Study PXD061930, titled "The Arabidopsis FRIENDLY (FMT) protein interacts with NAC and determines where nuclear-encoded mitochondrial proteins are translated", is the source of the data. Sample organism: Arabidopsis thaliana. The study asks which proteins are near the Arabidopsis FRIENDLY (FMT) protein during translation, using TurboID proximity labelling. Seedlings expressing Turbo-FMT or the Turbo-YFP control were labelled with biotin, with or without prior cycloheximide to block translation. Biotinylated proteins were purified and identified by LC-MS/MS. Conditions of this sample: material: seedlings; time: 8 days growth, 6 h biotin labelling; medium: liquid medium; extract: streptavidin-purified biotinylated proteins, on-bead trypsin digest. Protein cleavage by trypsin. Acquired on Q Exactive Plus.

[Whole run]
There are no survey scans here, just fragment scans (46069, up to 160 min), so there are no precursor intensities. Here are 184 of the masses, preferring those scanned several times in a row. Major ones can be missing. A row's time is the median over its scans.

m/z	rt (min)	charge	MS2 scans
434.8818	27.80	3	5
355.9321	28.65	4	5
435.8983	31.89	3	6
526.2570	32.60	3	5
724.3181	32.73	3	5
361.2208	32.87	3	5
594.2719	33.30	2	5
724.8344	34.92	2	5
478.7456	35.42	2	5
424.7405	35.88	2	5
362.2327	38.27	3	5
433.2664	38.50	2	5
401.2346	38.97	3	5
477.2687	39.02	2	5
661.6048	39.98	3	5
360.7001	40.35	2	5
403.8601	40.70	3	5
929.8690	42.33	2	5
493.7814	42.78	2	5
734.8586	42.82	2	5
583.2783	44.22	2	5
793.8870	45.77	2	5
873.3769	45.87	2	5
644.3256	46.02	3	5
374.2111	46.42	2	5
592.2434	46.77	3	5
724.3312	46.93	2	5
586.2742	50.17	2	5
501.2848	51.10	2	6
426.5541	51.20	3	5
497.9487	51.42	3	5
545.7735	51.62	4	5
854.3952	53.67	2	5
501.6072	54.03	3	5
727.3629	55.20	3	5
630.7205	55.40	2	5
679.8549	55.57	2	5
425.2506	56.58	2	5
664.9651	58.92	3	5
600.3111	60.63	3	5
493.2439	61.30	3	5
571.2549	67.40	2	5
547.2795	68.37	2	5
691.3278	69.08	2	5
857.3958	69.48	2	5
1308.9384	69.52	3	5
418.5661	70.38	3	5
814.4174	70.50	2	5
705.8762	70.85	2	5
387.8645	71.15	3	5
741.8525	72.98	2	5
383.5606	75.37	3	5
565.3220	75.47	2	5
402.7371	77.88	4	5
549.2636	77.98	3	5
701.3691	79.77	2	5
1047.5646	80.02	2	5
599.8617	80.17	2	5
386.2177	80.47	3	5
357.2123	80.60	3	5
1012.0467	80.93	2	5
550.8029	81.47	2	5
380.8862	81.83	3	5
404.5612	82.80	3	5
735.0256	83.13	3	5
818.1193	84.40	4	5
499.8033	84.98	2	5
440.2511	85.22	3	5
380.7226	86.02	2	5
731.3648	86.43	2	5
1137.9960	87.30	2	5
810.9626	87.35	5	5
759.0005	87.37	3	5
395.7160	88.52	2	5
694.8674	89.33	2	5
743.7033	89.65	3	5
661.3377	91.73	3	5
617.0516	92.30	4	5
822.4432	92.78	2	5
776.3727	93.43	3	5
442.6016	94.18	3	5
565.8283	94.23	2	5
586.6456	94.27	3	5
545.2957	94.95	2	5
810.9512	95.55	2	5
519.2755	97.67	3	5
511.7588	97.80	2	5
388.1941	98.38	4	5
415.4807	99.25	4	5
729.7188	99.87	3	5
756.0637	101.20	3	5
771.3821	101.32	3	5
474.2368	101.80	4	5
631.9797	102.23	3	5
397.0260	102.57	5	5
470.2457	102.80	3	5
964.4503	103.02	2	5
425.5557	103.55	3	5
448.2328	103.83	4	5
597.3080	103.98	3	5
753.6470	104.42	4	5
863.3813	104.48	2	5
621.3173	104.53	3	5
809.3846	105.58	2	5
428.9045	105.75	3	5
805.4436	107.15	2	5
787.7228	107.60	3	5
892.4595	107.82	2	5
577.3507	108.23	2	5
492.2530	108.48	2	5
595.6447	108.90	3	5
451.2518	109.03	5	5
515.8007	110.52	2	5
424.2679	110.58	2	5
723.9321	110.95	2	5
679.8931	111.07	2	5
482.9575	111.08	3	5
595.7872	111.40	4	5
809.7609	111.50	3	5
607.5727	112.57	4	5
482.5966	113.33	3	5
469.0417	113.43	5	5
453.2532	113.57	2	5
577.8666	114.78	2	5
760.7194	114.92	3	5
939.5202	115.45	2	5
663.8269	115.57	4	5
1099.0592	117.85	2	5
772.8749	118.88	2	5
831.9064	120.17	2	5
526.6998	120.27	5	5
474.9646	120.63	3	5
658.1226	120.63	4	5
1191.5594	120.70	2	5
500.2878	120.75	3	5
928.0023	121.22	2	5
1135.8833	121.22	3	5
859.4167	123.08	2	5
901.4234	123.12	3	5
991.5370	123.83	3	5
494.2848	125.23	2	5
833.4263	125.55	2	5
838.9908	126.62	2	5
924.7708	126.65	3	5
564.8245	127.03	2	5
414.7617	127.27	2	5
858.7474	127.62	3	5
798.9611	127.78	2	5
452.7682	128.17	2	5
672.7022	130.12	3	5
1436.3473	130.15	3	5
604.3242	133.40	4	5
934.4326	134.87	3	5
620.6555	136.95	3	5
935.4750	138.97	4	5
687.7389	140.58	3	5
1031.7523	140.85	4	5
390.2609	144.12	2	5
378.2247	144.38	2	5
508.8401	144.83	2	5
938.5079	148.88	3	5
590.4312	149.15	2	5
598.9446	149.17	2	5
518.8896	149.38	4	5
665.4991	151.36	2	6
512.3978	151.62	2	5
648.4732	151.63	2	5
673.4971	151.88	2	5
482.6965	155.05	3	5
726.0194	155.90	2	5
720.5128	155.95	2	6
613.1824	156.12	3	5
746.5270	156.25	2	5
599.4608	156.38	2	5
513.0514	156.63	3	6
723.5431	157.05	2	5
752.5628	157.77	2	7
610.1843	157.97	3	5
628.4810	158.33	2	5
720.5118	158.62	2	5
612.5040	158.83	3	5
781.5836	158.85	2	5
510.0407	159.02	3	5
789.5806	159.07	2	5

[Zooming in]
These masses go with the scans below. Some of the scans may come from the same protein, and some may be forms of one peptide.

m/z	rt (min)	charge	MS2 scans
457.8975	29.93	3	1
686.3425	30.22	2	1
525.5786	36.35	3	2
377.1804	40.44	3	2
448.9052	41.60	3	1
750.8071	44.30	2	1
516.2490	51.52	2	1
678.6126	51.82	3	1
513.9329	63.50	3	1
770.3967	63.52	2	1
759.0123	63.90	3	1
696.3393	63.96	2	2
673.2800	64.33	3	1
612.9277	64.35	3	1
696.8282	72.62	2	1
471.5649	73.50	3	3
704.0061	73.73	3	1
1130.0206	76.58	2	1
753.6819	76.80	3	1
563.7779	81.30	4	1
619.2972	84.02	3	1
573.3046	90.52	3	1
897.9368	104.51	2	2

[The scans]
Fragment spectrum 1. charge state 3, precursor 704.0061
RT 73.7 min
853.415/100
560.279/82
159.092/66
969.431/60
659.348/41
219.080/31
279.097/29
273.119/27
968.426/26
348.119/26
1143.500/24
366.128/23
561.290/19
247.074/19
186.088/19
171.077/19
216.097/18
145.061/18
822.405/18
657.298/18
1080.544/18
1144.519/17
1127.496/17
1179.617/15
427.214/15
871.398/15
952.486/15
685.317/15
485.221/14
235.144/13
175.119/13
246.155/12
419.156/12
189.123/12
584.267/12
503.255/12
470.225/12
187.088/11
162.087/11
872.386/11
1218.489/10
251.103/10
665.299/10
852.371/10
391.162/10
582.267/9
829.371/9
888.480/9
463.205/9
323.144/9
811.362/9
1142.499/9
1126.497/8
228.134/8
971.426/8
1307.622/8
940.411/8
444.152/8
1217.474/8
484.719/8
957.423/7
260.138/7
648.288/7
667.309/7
Likeliest peptide: DMSQVNQQVQVPVSHEER - good, 90%
Source protein: Protein ESSENTIAL FOR POTEXVIRUS ACCUMULATION 1 (EXA1, Q9FMM3)
Peak assignments:
m/z 175.119: y1
m/z 657.298: y5
m/z 853.415: y7
m/z 427.214: y7++
m/z 952.486: y8
m/z 1080.544: y9
m/z 1179.617: y10
m/z 247.074: b2
m/z 444.152: b4-H2O
m/z 219.080: a2

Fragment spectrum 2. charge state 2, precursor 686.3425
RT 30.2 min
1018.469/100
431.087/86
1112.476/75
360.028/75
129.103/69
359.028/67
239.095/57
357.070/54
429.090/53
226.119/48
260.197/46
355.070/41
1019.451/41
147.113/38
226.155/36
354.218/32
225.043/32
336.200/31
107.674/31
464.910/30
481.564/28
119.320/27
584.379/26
Likeliest peptide: KPQPGSADDSEIK - good, 90%
Source protein: Protein ESSENTIAL FOR POTEXVIRUS ACCUMULATION 1 (EXA1, Q9FMM3)
Peak assignments:
m/z 147.113: y1
m/z 260.197: y2
m/z 1018.469: y10
m/z 226.155: b2
m/z 354.218: b3
m/z 1112.476: b11
m/z 129.103: y1-H2O
m/z 336.200: b3-H2O

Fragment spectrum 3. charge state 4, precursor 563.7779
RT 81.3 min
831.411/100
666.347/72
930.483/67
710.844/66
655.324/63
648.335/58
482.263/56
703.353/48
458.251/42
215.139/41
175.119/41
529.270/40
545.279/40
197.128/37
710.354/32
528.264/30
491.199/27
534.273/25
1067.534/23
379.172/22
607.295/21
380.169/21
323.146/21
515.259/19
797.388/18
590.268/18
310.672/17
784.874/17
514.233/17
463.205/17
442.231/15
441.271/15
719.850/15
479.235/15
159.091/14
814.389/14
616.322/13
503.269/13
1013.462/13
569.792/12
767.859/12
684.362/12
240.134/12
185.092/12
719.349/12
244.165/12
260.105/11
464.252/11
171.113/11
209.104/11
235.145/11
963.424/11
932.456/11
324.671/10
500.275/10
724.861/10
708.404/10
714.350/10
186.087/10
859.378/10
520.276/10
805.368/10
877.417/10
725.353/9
Likeliest peptide: ELKEPSMQGNAHVQSASPWR - firm, 99%
Source protein: Protein ESSENTIAL FOR POTEXVIRUS ACCUMULATION 1 (EXA1, Q9FMM3)
Peak assignments:
m/z 175.119: y1
m/z 458.251: y3
m/z 545.279: y4
m/z 616.322: y5
m/z 703.353: y6
m/z 831.411: y7
m/z 930.483: y8
m/z 1067.534: y9
m/z 534.273: y9++
m/z 569.792: y10++
m/z 655.324: y12++
m/z 719.349: y13++
m/z 784.874: y14++
m/z 500.275: b4
m/z 684.362: b6
m/z 814.389: y7-NH3
m/z 710.354: y13-H2O++
m/z 710.844: y13-NH3++
m/z 482.263: b4-H2O
m/z 666.347: b6-H2O
m/z 797.388: b7-H2O
m/z 215.139: a2
m/z 185.092: int(PS)
m/z 186.087: int(QG)
m/z 209.104: int(AH)
m/z 260.105: int(MQ)
m/z 323.146: int(NAH)
m/z 380.169: int(GNAH)
m/z 442.231: int(KEPS)
m/z 159.091: immonium W
m/z 719.850: y13++ isotope

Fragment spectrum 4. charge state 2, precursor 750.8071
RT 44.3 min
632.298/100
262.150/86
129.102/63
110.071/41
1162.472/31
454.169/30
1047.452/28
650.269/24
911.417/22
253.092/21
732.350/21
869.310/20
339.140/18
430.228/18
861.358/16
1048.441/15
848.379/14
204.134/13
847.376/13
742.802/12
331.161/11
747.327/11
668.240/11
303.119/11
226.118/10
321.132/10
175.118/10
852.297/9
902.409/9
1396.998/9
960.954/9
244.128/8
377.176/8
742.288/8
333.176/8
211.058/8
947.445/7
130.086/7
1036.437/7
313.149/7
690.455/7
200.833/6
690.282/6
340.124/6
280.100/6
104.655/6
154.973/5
Likeliest peptide: NSHDWNDPSADSR - firm, 99%
Source protein: Protein ESSENTIAL FOR POTEXVIRUS ACCUMULATION 1 (EXA1, Q9FMM3)
Peak assignments:
m/z 175.118: y1
m/z 262.150: y2
m/z 377.176: y3
m/z 632.298: y6
m/z 747.327: y7
m/z 1047.452: y9
m/z 1162.472: y10
m/z 650.269: y11++
m/z 339.140: b3
m/z 454.169: b4
m/z 869.310: b7
m/z 321.132: b3-H2O
m/z 742.288: precursor-NH3++
m/z 253.092: int(HD)
m/z 340.124: int(SHD)
m/z 110.071: immonium H

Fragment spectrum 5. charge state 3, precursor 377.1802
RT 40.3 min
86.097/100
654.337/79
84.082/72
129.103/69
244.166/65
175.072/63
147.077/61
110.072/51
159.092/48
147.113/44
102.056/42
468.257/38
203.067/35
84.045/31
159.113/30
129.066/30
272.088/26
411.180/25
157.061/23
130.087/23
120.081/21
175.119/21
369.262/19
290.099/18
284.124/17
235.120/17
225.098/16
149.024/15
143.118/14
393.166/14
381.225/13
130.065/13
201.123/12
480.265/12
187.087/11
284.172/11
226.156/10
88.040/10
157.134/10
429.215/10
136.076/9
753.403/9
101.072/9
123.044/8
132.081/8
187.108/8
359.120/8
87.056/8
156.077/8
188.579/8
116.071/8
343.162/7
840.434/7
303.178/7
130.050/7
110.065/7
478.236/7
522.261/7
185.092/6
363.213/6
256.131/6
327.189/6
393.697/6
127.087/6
Likeliest peptide: SSDSVWSHPK - firm, 99%
Source protein: Protein ESSENTIAL FOR POTEXVIRUS ACCUMULATION 1 (EXA1, Q9FMM3)
Peak assignments:
m/z 147.113: y1
m/z 244.166: y2
m/z 381.225: y3
m/z 468.257: y4
m/z 654.337: y5
m/z 753.403: y6
m/z 840.434: y7
m/z 478.236: y8++
m/z 175.072: b2
m/z 290.099: b3
m/z 129.103: y1-H2O
m/z 130.087: y1-NH3
m/z 226.156: y2-H2O
m/z 363.213: y3-H2O
m/z 157.061: b2-H2O
m/z 272.088: b3-H2O
m/z 359.120: b4-H2O
m/z 147.077: a2
m/z 159.113: int(SV-CO)
m/z 187.108: int(SV)
m/z 203.067: int(SD)
m/z 225.098: int(SH)
m/z 235.120: int(HP)
m/z 393.166: int(WSH-H2O)
m/z 411.180: int(WSH)
m/z 84.082: immonium K-NH3
m/z 88.040: immonium D
m/z 110.072: immonium H
m/z 159.092: immonium W

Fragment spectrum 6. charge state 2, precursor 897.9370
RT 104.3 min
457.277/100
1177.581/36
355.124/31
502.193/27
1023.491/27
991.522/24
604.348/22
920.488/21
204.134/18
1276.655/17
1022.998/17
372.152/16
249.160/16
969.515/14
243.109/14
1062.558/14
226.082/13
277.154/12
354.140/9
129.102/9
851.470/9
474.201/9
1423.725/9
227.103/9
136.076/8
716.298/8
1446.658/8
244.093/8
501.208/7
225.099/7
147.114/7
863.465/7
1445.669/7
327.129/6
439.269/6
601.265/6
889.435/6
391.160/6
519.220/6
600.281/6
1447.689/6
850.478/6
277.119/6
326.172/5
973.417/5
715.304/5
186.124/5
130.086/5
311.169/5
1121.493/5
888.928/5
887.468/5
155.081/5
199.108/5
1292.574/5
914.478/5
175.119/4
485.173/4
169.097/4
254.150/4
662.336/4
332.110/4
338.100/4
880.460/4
Likeliest peptide: QNEFVDAAGTSAFPGVGK - firm, 99%
Source protein: Protein ESSENTIAL FOR POTEXVIRUS ACCUMULATION 1 (EXA1, Q9FMM3)
Peak assignments:
m/z 147.114: y1
m/z 204.134: y2
m/z 457.277: y5
m/z 604.348: y6
m/z 863.465: y9
m/z 920.488: y10
m/z 991.522: y11
m/z 1062.558: y12
m/z 1177.581: y13
m/z 1276.655: y14
m/z 1423.725: y15
m/z 243.109: b2
m/z 372.152: b3
m/z 519.220: b4
m/z 129.102: y1-H2O
m/z 130.086: y1-NH3
m/z 186.124: y2-H2O
m/z 225.099: b2-H2O
m/z 226.082: b2-NH3
m/z 354.140: b3-H2O
m/z 355.124: b3-NH3
m/z 501.208: b4-H2O
m/z 502.193: b4-NH3
m/z 600.281: b5-H2O
m/z 601.265: b5-NH3
m/z 715.304: b6-H2O
m/z 716.298: b6-NH3
m/z 888.928: precursor-H2O++
m/z 155.081: int(PG)
m/z 244.093: int(NE)
m/z 254.150: int(PGV)
m/z 277.119: int(EF)
m/z 311.169: int(PGVG)
m/z 391.160: int(NEF)
m/z 889.435: precursor-H2O++ isotope

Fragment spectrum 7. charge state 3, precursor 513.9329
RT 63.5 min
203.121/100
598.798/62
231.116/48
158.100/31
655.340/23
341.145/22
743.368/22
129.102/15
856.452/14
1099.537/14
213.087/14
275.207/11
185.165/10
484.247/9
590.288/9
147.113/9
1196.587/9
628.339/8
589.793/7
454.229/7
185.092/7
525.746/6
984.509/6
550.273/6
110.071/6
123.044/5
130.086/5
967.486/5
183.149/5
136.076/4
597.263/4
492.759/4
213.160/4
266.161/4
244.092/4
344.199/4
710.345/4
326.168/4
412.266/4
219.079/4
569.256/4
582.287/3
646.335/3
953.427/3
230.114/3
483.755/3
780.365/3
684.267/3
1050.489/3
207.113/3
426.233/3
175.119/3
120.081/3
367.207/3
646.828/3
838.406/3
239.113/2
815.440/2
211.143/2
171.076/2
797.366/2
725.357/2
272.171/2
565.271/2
Likeliest peptide: MVLPDQIDDTHKK - firm, 99%
Source protein: Protein ESSENTIAL FOR POTEXVIRUS ACCUMULATION 1 (EXA1, Q9FMM3)
Peak assignments:
m/z 147.113: y1
m/z 275.207: y2
m/z 412.266: y3
m/z 628.339: y5
m/z 743.368: y6
m/z 856.452: y7
m/z 984.509: y8
m/z 492.759: y8++
m/z 1099.537: y9
m/z 550.273: y9++
m/z 1196.587: y10
m/z 598.798: y10++
m/z 655.340: y11++
m/z 231.116: b2
m/z 344.199: b3
m/z 129.102: y1-H2O
m/z 130.086: y1-NH3
m/z 725.357: y6-H2O
m/z 967.486: y8-NH3
m/z 483.755: y8-H2O++
m/z 484.247: y8-NH3++
m/z 589.793: y10-H2O++
m/z 590.288: y10-NH3++
m/z 646.335: y11-H2O++
m/z 646.828: y11-NH3++
m/z 203.121: a2
m/z 183.149: int(LP-CO)
m/z 185.092: int(PD-CO)
m/z 185.165: int(VL-CO)
m/z 211.143: int(LP)
m/z 213.087: int(PD)
m/z 213.160: int(VL)
m/z 239.113: int(TH)
m/z 244.092: int(DQ)
m/z 266.161: int(HK)
m/z 326.168: int(LPD)
m/z 341.145: int(PDQ)
m/z 367.207: int(THK)
m/z 454.229: int(LPDQ)
m/z 569.256: int(PDQID)
m/z 110.071: immonium H

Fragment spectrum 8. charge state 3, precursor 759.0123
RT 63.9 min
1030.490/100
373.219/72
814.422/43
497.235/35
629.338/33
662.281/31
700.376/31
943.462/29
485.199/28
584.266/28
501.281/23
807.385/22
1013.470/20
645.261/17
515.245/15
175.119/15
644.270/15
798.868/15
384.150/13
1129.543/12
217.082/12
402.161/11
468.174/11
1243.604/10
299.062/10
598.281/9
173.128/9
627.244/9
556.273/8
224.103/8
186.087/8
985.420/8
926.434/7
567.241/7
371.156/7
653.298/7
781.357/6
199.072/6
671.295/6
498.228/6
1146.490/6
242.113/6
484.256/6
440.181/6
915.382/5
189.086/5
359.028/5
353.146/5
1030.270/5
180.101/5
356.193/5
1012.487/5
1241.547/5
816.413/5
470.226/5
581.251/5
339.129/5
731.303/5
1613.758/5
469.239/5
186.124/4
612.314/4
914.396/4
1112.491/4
Likeliest peptide: ESANLM[Oxidation]PGSENVSENAQQPTR - firm, 99%
Source protein: Protein ESSENTIAL FOR POTEXVIRUS ACCUMULATION 1 (EXA1, Q9FMM3)
Peak assignments:
m/z 175.119: y1
m/z 373.219: y3
m/z 501.281: y4
m/z 629.338: y5
m/z 700.376: y6
m/z 814.422: y7
m/z 943.462: y8
m/z 1030.490: y9
m/z 1129.543: y10
m/z 1243.604: y11
m/z 1613.758: y15
m/z 807.385: y15++
m/z 217.082: b2
m/z 402.161: b4
m/z 515.245: b5
m/z 662.281: b6
m/z 1146.490: b11
m/z 356.193: y3-NH3
m/z 484.256: y4-NH3
m/z 612.314: y5-NH3
m/z 926.434: y8-NH3
m/z 1012.487: y9-H2O
m/z 1013.470: y9-NH3
m/z 556.273: y10-H2O++
m/z 798.868: y15-NH3++
m/z 199.072: b2-H2O
m/z 384.150: b4-H2O
m/z 497.235: b5-H2O
m/z 498.228: b5-NH3
m/z 598.281: b6-CH4SO
m/z 644.270: b6-H2O
m/z 645.261: b6-NH3
m/z 189.086: a2
m/z 186.087: int(AN)
m/z 224.103: int(PGS-H2O)
m/z 242.113: int(PGS)
m/z 371.156: int(PGSE)
m/z 485.199: int(PGSEN)
m/z 584.266: int(PGSENV)

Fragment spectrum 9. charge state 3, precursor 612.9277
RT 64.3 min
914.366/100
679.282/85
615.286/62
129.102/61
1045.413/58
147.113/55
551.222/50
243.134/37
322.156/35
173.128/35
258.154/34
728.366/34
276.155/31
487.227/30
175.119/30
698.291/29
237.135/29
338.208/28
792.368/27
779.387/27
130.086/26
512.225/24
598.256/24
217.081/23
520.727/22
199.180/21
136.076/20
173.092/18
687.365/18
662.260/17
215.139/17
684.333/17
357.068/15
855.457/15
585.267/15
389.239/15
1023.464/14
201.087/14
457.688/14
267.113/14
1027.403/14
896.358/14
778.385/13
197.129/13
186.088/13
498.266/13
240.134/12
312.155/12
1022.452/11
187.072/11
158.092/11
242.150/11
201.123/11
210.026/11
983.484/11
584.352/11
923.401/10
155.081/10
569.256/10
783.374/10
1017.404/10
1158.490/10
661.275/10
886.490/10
Likeliest peptide: VHSGMGETDMLQNDM[Oxidation]R - firm, 99%
Source protein: Protein ESSENTIAL FOR POTEXVIRUS ACCUMULATION 1 (EXA1, Q9FMM3)
Peak assignments:
m/z 175.119: y1
m/z 322.156: y2
m/z 551.222: y4
m/z 679.282: y5
m/z 792.368: y6
m/z 923.401: y7
m/z 237.135: b2
m/z 512.225: b5
m/z 569.256: b6
m/z 698.291: b7
m/z 914.366: b9
m/z 457.688: b9++
m/z 1045.413: b10
m/z 1158.490: b11
m/z 158.092: y1-NH3
m/z 258.154: y2-CH4SO
m/z 487.227: y4-CH4SO
m/z 267.113: y4-H2O++
m/z 615.286: y5-CH4SO
m/z 661.275: y5-H2O
m/z 662.260: y5-NH3
m/z 728.366: y6-CH4SO
m/z 896.358: b9-H2O
m/z 1027.403: b10-H2O

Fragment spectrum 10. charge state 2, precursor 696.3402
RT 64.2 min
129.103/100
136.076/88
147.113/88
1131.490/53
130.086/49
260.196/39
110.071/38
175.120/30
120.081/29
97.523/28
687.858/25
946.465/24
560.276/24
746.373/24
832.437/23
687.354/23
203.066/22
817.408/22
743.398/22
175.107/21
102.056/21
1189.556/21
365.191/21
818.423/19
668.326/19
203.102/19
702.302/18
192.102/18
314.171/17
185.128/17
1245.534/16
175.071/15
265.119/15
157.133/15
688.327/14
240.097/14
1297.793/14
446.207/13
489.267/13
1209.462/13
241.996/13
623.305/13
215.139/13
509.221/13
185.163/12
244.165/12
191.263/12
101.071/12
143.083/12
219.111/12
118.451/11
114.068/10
Likeliest peptide: TTGNGEETLDNLK - good, 90%
Source protein: Protein ESSENTIAL FOR POTEXVIRUS ACCUMULATION 1 (EXA1, Q9FMM3)
Peak assignments:
m/z 147.113: y1
m/z 260.196: y2
m/z 489.267: y4
m/z 832.437: y7
m/z 1189.556: y11
m/z 203.102: b2
m/z 129.103: y1-H2O
m/z 130.086: y1-NH3
m/z 175.107: a2
m/z 102.056: immonium E

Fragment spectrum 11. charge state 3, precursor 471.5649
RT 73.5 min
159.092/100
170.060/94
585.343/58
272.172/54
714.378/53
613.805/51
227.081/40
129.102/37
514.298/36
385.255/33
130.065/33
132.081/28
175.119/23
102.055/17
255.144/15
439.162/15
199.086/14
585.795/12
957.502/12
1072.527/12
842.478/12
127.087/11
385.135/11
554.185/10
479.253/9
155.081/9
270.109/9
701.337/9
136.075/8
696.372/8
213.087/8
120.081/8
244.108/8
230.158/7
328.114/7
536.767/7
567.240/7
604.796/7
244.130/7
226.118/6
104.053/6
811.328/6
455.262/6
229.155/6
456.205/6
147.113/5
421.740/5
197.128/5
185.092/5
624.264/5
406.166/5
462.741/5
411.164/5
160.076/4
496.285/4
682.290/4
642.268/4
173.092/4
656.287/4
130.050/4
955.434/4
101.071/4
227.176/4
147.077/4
Likeliest peptide: WGPDDKEAEIPR - firm, 99%
Source protein: Protein ESSENTIAL FOR POTEXVIRUS ACCUMULATION 1 (EXA1, Q9FMM3)
Peak assignments:
m/z 175.119: y1
m/z 272.172: y2
m/z 385.255: y3
m/z 514.298: y4
m/z 714.378: y6
m/z 842.478: y7
m/z 421.740: y7++
m/z 957.502: y8
m/z 479.253: y8++
m/z 1072.527: y9
m/z 536.767: y9++
m/z 613.805: y11++
m/z 244.108: b2
m/z 255.144: y2-NH3
m/z 496.285: y4-H2O
m/z 696.372: y6-H2O
m/z 604.796: y11-H2O++
m/z 682.290: b6-NH3
m/z 811.328: b7-NH3
m/z 406.166: b7-NH3++
m/z 127.087: int(GP-CO)
m/z 155.081: int(GP)
m/z 185.092: int(PD-CO)
m/z 213.087: int(PD)
m/z 244.130: int(DK)
m/z 270.109: int(GPD)
m/z 328.114: int(PDD)
m/z 385.135: int(GPDD)
m/z 456.205: int(PDDK)
m/z 656.287: int(PDDKEA)
m/z 102.055: immonium E
m/z 159.092: immonium W

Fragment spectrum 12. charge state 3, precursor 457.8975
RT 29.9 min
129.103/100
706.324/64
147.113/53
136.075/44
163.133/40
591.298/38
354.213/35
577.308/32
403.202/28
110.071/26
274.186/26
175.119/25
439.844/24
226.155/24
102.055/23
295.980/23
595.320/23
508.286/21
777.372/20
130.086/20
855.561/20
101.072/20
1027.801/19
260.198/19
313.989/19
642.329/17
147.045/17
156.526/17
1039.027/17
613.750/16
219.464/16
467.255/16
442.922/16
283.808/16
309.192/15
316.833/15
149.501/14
Same neutral mass as scan 2, at another charge and at about the same time. Shared peaks include scan 2's b2, b3, y1 and y2.
Likeliest peptide: KPQPGSADDSEIK - firm, 99%
Source protein: Protein ESSENTIAL FOR POTEXVIRUS ACCUMULATION 1 (EXA1, Q9FMM3)
Peak assignments:
m/z 147.113: y1
m/z 260.198: y2
m/z 591.298: y5
m/z 706.324: y6
m/z 226.155: b2
m/z 354.213: b3
m/z 508.286: b5
m/z 595.320: b6
m/z 129.103: y1-H2O
m/z 130.086: y1-NH3
m/z 577.308: b6-H2O
m/z 101.072: immonium Q
m/z 102.055: immonium E

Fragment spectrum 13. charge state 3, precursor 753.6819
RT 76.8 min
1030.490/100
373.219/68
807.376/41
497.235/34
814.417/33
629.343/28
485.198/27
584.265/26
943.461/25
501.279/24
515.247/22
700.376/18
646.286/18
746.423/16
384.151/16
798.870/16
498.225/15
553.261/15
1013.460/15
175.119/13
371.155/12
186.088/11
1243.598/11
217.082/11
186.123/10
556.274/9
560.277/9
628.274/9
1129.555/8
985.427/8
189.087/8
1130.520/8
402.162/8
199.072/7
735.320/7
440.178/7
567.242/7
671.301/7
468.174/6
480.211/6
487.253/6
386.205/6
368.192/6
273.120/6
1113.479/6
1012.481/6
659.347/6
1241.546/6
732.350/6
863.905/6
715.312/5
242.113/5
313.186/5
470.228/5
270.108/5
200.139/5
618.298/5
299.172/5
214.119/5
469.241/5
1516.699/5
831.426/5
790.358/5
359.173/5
Against scan 8, this peptide measures about 15.99 Da lighter. Recurring here: that scan's y5, y6, y7, y8, y9, y10, y11 and y15++. Moved by the same mass: that scan's b6 to 646.286.
Likeliest peptide: ESANLMPGSENVSENAQQPTR - firm, 99%
Source protein: Protein ESSENTIAL FOR POTEXVIRUS ACCUMULATION 1 (EXA1, Q9FMM3)
Peak assignments:
m/z 175.119: y1
m/z 373.219: y3
m/z 501.279: y4
m/z 629.343: y5
m/z 700.376: y6
m/z 814.417: y7
m/z 943.461: y8
m/z 1030.490: y9
m/z 1129.555: y10
m/z 1243.598: y11
m/z 1516.699: y14
m/z 807.376: y15++
m/z 217.082: b2
m/z 402.162: b4
m/z 515.247: b5
m/z 646.286: b6
m/z 1012.481: y9-H2O
m/z 1013.460: y9-NH3
m/z 556.274: y10-H2O++
m/z 798.870: y15-NH3++
m/z 199.072: b2-H2O
m/z 270.108: b3-H2O
m/z 384.151: b4-H2O
m/z 497.235: b5-H2O
m/z 498.225: b5-NH3
m/z 628.274: b6-H2O
m/z 189.087: a2
m/z 487.253: a5
m/z 186.088: int(AN)
m/z 186.123: int(NV-CO)
m/z 214.119: int(NV)
m/z 242.113: int(PGS)
m/z 273.120: int(SAN)
m/z 299.172: int(ANL)
m/z 359.173: int(NLM)
m/z 371.155: int(PGSE)
m/z 386.205: int(SANL)
m/z 485.198: int(PGSEN)
m/z 584.265: int(PGSENV)

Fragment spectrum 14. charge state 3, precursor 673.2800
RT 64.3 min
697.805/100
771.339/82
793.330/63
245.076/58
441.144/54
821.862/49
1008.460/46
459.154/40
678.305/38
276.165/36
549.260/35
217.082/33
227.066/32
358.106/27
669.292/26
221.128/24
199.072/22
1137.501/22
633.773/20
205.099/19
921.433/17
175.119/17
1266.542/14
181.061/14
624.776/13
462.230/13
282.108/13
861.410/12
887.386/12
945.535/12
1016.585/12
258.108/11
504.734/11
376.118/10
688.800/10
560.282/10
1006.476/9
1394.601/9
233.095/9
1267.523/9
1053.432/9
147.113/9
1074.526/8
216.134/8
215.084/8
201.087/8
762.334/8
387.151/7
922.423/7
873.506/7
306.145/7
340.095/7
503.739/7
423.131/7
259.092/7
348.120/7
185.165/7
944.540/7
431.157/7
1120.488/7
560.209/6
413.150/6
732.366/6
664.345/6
Likeliest peptide: EDMTFGAEESKDESGETR - firm, 99%
Source protein: Protein ESSENTIAL FOR POTEXVIRUS ACCUMULATION 1 (EXA1, Q9FMM3)
Peak assignments:
m/z 175.119: y1
m/z 276.165: y2
m/z 462.230: y4
m/z 549.260: y5
m/z 678.305: y6
m/z 793.330: y7
m/z 921.433: y8
m/z 1008.460: y9
m/z 504.734: y9++
m/z 1137.501: y10
m/z 1266.542: y11
m/z 633.773: y11++
m/z 669.292: y12++
m/z 1394.601: y13
m/z 697.805: y13++
m/z 771.339: y14++
m/z 821.862: y15++
m/z 887.386: y16++
m/z 245.076: b2
m/z 376.118: b3
m/z 624.776: y11-H2O++
m/z 688.800: y13-H2O++
m/z 762.334: y14-H2O++
m/z 227.066: b2-H2O
m/z 358.106: b3-H2O
m/z 459.154: b4-H2O
m/z 217.082: a2
m/z 348.120: a3
m/z 201.087: int(AE)
m/z 205.099: int(FG)
m/z 215.084: int(MT-H2O)
m/z 216.134: int(SK)
m/z 233.095: int(MT)
m/z 258.108: int(GAE)
m/z 259.092: int(EE)
m/z 306.145: int(TFG)
m/z 387.151: int(GAEE)

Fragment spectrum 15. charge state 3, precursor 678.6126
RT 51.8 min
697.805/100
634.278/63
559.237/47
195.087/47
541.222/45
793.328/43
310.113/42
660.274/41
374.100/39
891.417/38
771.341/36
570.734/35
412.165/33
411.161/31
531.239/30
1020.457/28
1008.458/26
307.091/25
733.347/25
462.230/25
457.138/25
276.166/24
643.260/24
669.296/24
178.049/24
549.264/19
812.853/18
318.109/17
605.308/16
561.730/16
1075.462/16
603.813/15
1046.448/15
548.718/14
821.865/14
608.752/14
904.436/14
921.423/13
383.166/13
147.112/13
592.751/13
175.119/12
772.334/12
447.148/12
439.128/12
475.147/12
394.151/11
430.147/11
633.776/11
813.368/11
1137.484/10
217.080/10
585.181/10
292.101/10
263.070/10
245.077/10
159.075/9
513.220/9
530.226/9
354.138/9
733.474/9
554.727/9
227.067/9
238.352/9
Relative to scan 14, this peptide measures about 16.00 Da heavier. Shared peaks include that scan's y7, y8, y9, y11++, y12++, y13++, y14++ and y15++.
Likeliest peptide: EDM[Oxidation]TFGAEESKDESGETR - firm, 99%
Source protein: Protein ESSENTIAL FOR POTEXVIRUS ACCUMULATION 1 (EXA1, Q9FMM3)
Peak assignments:
m/z 175.119: y1
m/z 276.166: y2
m/z 462.230: y4
m/z 549.264: y5
m/z 793.328: y7
m/z 921.423: y8
m/z 1008.458: y9
m/z 633.776: y11++
m/z 669.296: y12++
m/z 697.805: y13++
m/z 771.341: y14++
m/z 821.865: y15++
m/z 245.077: b2
m/z 812.853: y15-H2O++
m/z 227.067: b2-H2O
m/z 374.100: b3-H2O
m/z 475.147: b4-H2O
m/z 217.080: a2

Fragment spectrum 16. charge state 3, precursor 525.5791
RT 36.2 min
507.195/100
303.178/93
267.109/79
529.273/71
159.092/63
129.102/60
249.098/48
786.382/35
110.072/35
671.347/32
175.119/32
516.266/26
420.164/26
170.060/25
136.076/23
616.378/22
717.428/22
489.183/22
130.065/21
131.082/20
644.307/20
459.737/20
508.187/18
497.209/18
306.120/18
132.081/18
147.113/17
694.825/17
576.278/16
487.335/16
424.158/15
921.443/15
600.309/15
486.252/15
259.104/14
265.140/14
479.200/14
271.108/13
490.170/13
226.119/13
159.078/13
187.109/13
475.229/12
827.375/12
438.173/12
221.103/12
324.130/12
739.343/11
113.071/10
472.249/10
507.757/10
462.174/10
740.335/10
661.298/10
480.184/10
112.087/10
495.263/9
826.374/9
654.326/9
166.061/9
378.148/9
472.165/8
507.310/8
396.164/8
Likeliest peptide: WTDSGNKDAAPEQR - firm, 99%
Source protein: Protein ESSENTIAL FOR POTEXVIRUS ACCUMULATION 1 (EXA1, Q9FMM3)
Peak assignments:
m/z 175.119: y1
m/z 303.178: y2
m/z 529.273: y4
m/z 265.140: y4++
m/z 600.309: y5
m/z 671.347: y6
m/z 786.382: y7
m/z 644.307: y12++
m/z 694.825: y13++
m/z 654.326: y6-NH3
m/z 259.104: int(SGN)
m/z 112.087: immonium R-NH3
m/z 159.092: immonium W

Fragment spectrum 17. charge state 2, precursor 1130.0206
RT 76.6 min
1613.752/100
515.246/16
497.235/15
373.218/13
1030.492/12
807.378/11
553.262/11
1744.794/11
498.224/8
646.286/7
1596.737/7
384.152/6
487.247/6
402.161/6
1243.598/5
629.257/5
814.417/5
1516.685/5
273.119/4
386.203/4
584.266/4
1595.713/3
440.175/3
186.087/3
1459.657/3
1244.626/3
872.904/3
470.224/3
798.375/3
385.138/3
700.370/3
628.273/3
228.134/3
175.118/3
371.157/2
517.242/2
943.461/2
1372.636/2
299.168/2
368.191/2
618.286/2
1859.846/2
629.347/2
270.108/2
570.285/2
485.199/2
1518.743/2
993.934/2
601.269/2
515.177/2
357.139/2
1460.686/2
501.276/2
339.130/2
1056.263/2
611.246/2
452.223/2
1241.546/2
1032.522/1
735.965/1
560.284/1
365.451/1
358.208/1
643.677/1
Same neutral mass as scan 13, at another charge and at about the same time. Shared peaks include scan 13's y4, y6, y7, y8, y9, y11, y14 and y15++.
Likeliest peptide: ESANLMPGSENVSENAQQPTR - firm, 99%
Source protein: Protein ESSENTIAL FOR POTEXVIRUS ACCUMULATION 1 (EXA1, Q9FMM3)
Peak assignments:
m/z 175.118: y1
m/z 373.218: y3
m/z 501.276: y4
m/z 700.370: y6
m/z 814.417: y7
m/z 943.461: y8
m/z 1030.492: y9
m/z 1243.598: y11
m/z 1372.636: y12
m/z 1459.657: y13
m/z 1516.685: y14
m/z 1613.752: y15
m/z 807.378: y15++
m/z 1744.794: y16
m/z 872.904: y16++
m/z 402.161: b4
m/z 515.246: b5
m/z 646.286: b6
m/z 1596.737: y15-NH3
m/z 798.375: y15-H2O++
m/z 270.108: b3-H2O
m/z 384.152: b4-H2O
m/z 385.138: b4-NH3
m/z 497.235: b5-H2O
m/z 498.224: b5-NH3
m/z 628.273: b6-H2O
m/z 629.257: b6-NH3
m/z 487.247: a5
m/z 186.087: int(AN)
m/z 228.134: int(NL)
m/z 273.119: int(SAN)
m/z 299.168: int(ANL)
m/z 371.157: int(PGSE)
m/z 386.203: int(SANL)
m/z 485.199: int(PGSEN)
m/z 584.266: int(PGSENV)

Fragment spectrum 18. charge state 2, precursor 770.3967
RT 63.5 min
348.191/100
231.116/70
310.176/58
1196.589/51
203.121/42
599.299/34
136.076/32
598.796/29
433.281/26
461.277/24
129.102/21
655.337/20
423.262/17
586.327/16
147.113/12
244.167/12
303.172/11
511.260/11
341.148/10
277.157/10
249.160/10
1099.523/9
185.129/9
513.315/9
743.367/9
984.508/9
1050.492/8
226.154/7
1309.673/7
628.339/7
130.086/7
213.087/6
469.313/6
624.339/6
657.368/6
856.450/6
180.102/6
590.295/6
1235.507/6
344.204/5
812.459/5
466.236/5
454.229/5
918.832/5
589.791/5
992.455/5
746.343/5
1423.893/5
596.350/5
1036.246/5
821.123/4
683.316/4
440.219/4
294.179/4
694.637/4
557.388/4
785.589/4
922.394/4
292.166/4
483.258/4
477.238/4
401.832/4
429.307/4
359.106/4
Same neutral mass as scan 7, in a different charge state and at about the same time. Shared peaks include that scan's y1, y5, y6, y7, y8, y10, y10++ and y11++.
Likeliest peptide: MVLPDQIDDTHKK - firm, 99%
Source protein: Protein ESSENTIAL FOR POTEXVIRUS ACCUMULATION 1 (EXA1, Q9FMM3)
Peak assignments:
m/z 147.113: y1
m/z 513.315: y4
m/z 628.339: y5
m/z 743.367: y6
m/z 856.450: y7
m/z 984.508: y8
m/z 1196.589: y10
m/z 598.796: y10++
m/z 1309.673: y11
m/z 655.337: y11++
m/z 231.116: b2
m/z 129.102: y1-H2O
m/z 130.086: y1-NH3
m/z 589.791: y10-H2O++
m/z 203.121: a2
m/z 454.229: int(LPDQ)
m/z 590.295: y10-H2O++ isotope
m/z 599.299: y10++ isotope

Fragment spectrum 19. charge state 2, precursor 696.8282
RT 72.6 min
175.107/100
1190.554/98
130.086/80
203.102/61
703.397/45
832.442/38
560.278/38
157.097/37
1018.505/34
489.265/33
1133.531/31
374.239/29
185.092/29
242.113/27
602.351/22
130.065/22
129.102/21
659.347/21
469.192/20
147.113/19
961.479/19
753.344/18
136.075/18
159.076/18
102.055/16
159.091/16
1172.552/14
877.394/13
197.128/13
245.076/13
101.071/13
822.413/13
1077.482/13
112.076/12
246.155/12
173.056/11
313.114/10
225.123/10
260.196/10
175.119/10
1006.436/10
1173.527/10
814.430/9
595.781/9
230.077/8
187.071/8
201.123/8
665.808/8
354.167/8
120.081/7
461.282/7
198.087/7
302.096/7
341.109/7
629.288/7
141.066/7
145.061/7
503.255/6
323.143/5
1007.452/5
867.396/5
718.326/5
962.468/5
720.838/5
Against scan 10, the neutral mass is about 0.98 Da heavier. Recurring here: that scan's b2, y1, y2, y4 and y7. Shifted by that mass: scan 10's y11 to 1190.554.
Likeliest peptide: TTGN[Deamidated]GEETLDNLK - firm, 99%
Source protein: Protein ESSENTIAL FOR POTEXVIRUS ACCUMULATION 1 (EXA1, Q9FMM3)
Peak assignments:
m/z 147.113: y1
m/z 260.196: y2
m/z 374.239: y3
m/z 489.265: y4
m/z 602.351: y5
m/z 703.397: y6
m/z 832.442: y7
m/z 961.479: y8
m/z 1018.505: y9
m/z 1133.531: y10
m/z 1190.554: y11
m/z 595.781: y11++
m/z 203.102: b2
m/z 129.102: y1-H2O
m/z 130.086: y1-NH3
m/z 814.430: y7-H2O
m/z 1172.552: y11-H2O
m/z 1173.527: y11-NH3
m/z 185.092: b2-H2O
m/z 242.113: b3-H2O
m/z 175.107: a2
m/z 141.066: int(TG-H2O)
m/z 145.061: int(GN[Deamidated]-CO)
m/z 159.076: int(TG)
m/z 173.056: int(GN[Deamidated])
m/z 187.071: int(GE)
m/z 230.077: int(DN)
m/z 302.096: int(N[Deamidated]GE)
m/z 102.055: immonium E

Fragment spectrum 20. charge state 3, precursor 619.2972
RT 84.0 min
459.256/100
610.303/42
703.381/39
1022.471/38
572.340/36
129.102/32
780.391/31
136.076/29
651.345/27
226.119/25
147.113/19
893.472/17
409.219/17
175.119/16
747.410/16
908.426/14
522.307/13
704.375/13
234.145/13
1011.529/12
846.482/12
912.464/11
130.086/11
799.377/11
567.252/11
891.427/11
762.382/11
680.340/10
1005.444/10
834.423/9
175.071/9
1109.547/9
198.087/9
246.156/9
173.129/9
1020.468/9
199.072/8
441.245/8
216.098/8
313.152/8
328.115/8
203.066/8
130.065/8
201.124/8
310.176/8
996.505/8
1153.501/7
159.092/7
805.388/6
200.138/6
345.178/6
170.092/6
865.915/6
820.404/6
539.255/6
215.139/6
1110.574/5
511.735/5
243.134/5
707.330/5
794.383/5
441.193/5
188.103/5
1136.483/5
Likeliest peptide: DSINHLGGNNMMLPQSK - firm, 99%
Source protein: Protein ESSENTIAL FOR POTEXVIRUS ACCUMULATION 1 (EXA1, Q9FMM3)
Peak assignments:
m/z 147.113: y1
m/z 234.145: y2
m/z 459.256: y4
m/z 572.340: y5
m/z 703.381: y6
m/z 834.423: y7
m/z 203.066: b2
m/z 567.252: b5
m/z 680.340: b6
m/z 794.383: b8
m/z 908.426: b9
m/z 1022.471: b10
m/z 511.735: b10++
m/z 1153.501: b11
m/z 129.102: y1-H2O
m/z 130.086: y1-NH3
m/z 345.178: y3-NH3
m/z 441.245: y4-H2O
m/z 1005.444: b10-NH3
m/z 1136.483: b11-NH3
m/z 175.071: a2
m/z 539.255: a5
m/z 173.129: int(SI-CO)
m/z 188.103: int(QS-CO)
m/z 198.087: int(QS-H2O)
m/z 201.124: int(SI)
m/z 216.098: int(QS)
m/z 226.119: int(PQ)
m/z 313.152: int(PQS)

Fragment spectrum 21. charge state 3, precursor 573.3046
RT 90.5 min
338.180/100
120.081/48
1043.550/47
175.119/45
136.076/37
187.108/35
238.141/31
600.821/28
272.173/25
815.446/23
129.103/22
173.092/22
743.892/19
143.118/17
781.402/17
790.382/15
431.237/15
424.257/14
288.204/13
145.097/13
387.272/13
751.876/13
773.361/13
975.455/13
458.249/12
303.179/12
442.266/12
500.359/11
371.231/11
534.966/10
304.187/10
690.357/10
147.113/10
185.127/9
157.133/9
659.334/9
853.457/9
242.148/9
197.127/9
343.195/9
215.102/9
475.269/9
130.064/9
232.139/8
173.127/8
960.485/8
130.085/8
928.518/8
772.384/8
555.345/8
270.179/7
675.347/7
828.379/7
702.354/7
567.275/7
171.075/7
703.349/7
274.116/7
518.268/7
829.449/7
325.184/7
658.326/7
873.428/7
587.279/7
Likeliest peptide: DVFRPSLLDAESGRR - firm, 99%
Source protein: Protein ESSENTIAL FOR POTEXVIRUS ACCUMULATION 1 (EXA1, Q9FMM3)
Peak assignments:
m/z 175.119: y1
m/z 475.269: y4
m/z 238.141: y4++
m/z 675.347: y6
m/z 338.180: y6++
m/z 790.382: y7
m/z 600.821: y11++
m/z 215.102: b2
m/z 518.268: b4
m/z 702.354: b6
m/z 815.446: b7
m/z 928.518: b8
m/z 1043.550: b9
m/z 772.384: b14++
m/z 458.249: y4-NH3
m/z 587.279: y5-NH3
m/z 658.326: y6-NH3
m/z 773.361: y7-NH3
m/z 743.892: y13-NH3++
m/z 187.108: a2
m/z 120.081: immonium F

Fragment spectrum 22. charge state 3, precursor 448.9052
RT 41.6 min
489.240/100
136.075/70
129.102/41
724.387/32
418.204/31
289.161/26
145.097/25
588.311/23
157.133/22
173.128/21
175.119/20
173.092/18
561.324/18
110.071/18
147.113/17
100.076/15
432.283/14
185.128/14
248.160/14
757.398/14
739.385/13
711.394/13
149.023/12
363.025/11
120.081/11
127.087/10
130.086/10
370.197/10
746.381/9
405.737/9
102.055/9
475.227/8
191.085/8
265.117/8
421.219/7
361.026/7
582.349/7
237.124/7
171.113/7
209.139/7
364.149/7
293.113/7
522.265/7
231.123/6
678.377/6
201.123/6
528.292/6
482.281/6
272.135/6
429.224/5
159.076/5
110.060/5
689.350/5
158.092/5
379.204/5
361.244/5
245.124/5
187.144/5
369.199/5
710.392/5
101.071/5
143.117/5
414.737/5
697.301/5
Likeliest peptide: YKHVAGTVAENR - firm, 98%
Source protein: Protein ESSENTIAL FOR POTEXVIRUS ACCUMULATION 1 (EXA1, Q9FMM3)
Peak assignments:
m/z 175.119: y1
m/z 289.161: y2
m/z 418.204: y3
m/z 489.240: y4
m/z 245.124: y4++
m/z 588.311: y5
m/z 689.350: y6
m/z 746.381: y7
m/z 429.224: b3
m/z 528.292: b4
m/z 757.398: b7
m/z 379.204: b7++
m/z 158.092: y1-NH3
m/z 272.135: y2-NH3
m/z 739.385: b7-H2O
m/z 370.197: b7-H2O++
m/z 143.117: int(VA-CO)
m/z 159.076: int(GT)
m/z 171.113: int(VA)
m/z 173.128: int(TV-CO)
m/z 201.123: int(TV)
m/z 102.055: immonium E
m/z 110.071: immonium H
m/z 136.075: immonium Y

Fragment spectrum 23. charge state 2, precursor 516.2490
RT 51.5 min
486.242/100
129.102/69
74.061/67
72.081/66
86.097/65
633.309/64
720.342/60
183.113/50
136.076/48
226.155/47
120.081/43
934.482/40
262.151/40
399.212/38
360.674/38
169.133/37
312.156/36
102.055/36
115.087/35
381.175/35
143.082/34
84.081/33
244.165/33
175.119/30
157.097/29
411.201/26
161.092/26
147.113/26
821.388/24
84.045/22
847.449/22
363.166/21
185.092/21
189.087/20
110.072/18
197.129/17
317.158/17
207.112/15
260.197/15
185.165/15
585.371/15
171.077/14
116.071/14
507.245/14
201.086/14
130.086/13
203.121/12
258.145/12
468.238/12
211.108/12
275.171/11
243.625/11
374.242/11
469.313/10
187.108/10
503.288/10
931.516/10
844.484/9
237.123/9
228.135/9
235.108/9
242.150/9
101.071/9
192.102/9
Likeliest peptide: [Gln->pyro-Glu]-QVTSFSHSR - firm, 99%
Source protein: Protein ESSENTIAL FOR POTEXVIRUS ACCUMULATION 1 (EXA1, Q9FMM3)
Peak assignments:
m/z 175.119: y1
m/z 262.151: y2
m/z 399.212: y3
m/z 486.242: y4
m/z 243.625: y4++
m/z 633.309: y5
m/z 317.158: y5++
m/z 720.342: y6
m/z 360.674: y6++
m/z 821.388: y7
m/z 411.201: y7++
m/z 211.108: b2
m/z 312.156: b3
m/z 235.108: y4-NH3++
m/z 381.175: b4-H2O
m/z 84.045: a1
m/z 183.113: a2
m/z 507.245: precursor-H2O++
m/z 161.092: int(TS-CO)
m/z 171.077: int(TS-H2O)
m/z 189.087: int(TS)
m/z 72.081: immonium V
m/z 74.061: immonium T
m/z 101.071: immonium Q
m/z 110.072: immonium H
m/z 120.081: immonium F

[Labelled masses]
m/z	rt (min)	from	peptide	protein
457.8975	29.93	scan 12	KPQPGSADDSEIK	EXA1
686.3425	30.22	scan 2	KPQPGSADDSEIK	EXA1
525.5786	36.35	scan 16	WTDSGNKDAAPEQR	EXA1
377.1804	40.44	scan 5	SSDSVWSHPK	EXA1
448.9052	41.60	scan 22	YKHVAGTVAENR	EXA1
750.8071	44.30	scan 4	NSHDWNDPSADSR	EXA1
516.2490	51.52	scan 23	[Gln->pyro-Glu]-QVTSFSHSR	EXA1
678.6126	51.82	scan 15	EDM[Oxidation]TFGAEESKDESGETR	EXA1
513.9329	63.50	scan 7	MVLPDQIDDTHKK	EXA1
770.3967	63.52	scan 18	MVLPDQIDDTHKK	EXA1
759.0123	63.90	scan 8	ESANLM[Oxidation]PGSENVSENAQQPTR	EXA1
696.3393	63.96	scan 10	TTGNGEETLDNLK	EXA1
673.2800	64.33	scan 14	EDMTFGAEESKDESGETR	EXA1
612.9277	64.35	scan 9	VHSGMGETDMLQNDM[Oxidation]R	EXA1
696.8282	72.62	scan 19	TTGN[Deamidated]GEETLDNLK	EXA1
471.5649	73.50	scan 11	WGPDDKEAEIPR	EXA1
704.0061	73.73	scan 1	DMSQVNQQVQVPVSHEER	EXA1
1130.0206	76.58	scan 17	ESANLMPGSENVSENAQQPTR	EXA1
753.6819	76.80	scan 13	ESANLMPGSENVSENAQQPTR	EXA1
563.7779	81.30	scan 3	ELKEPSMQGNAHVQSASPWR	EXA1
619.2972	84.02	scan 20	DSINHLGGNNMMLPQSK	EXA1
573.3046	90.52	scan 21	DVFRPSLLDAESGRR	EXA1
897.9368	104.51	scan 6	QNEFVDAAGTSAFPGVGK	EXA1

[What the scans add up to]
- Scans 1, 2, 3, 4, 5, 6, 7, 8, 9, 10, 11, 12, 13, 14, 15, 16, 17, 18, 19, 20, 21, 22 and 23: 17 peptides of Protein ESSENTIAL FOR POTEXVIRUS ACCUMULATION 1 (EXA1, Q9FMM3). These scans cover residues 71-83, 86-100, 153-166, 175-186, 238-246, 392-409, 438-457, 468-480, 483-509, 618-663, 728-748, 934-951, 991-1003 and 1133-1145 of its 1714 residues.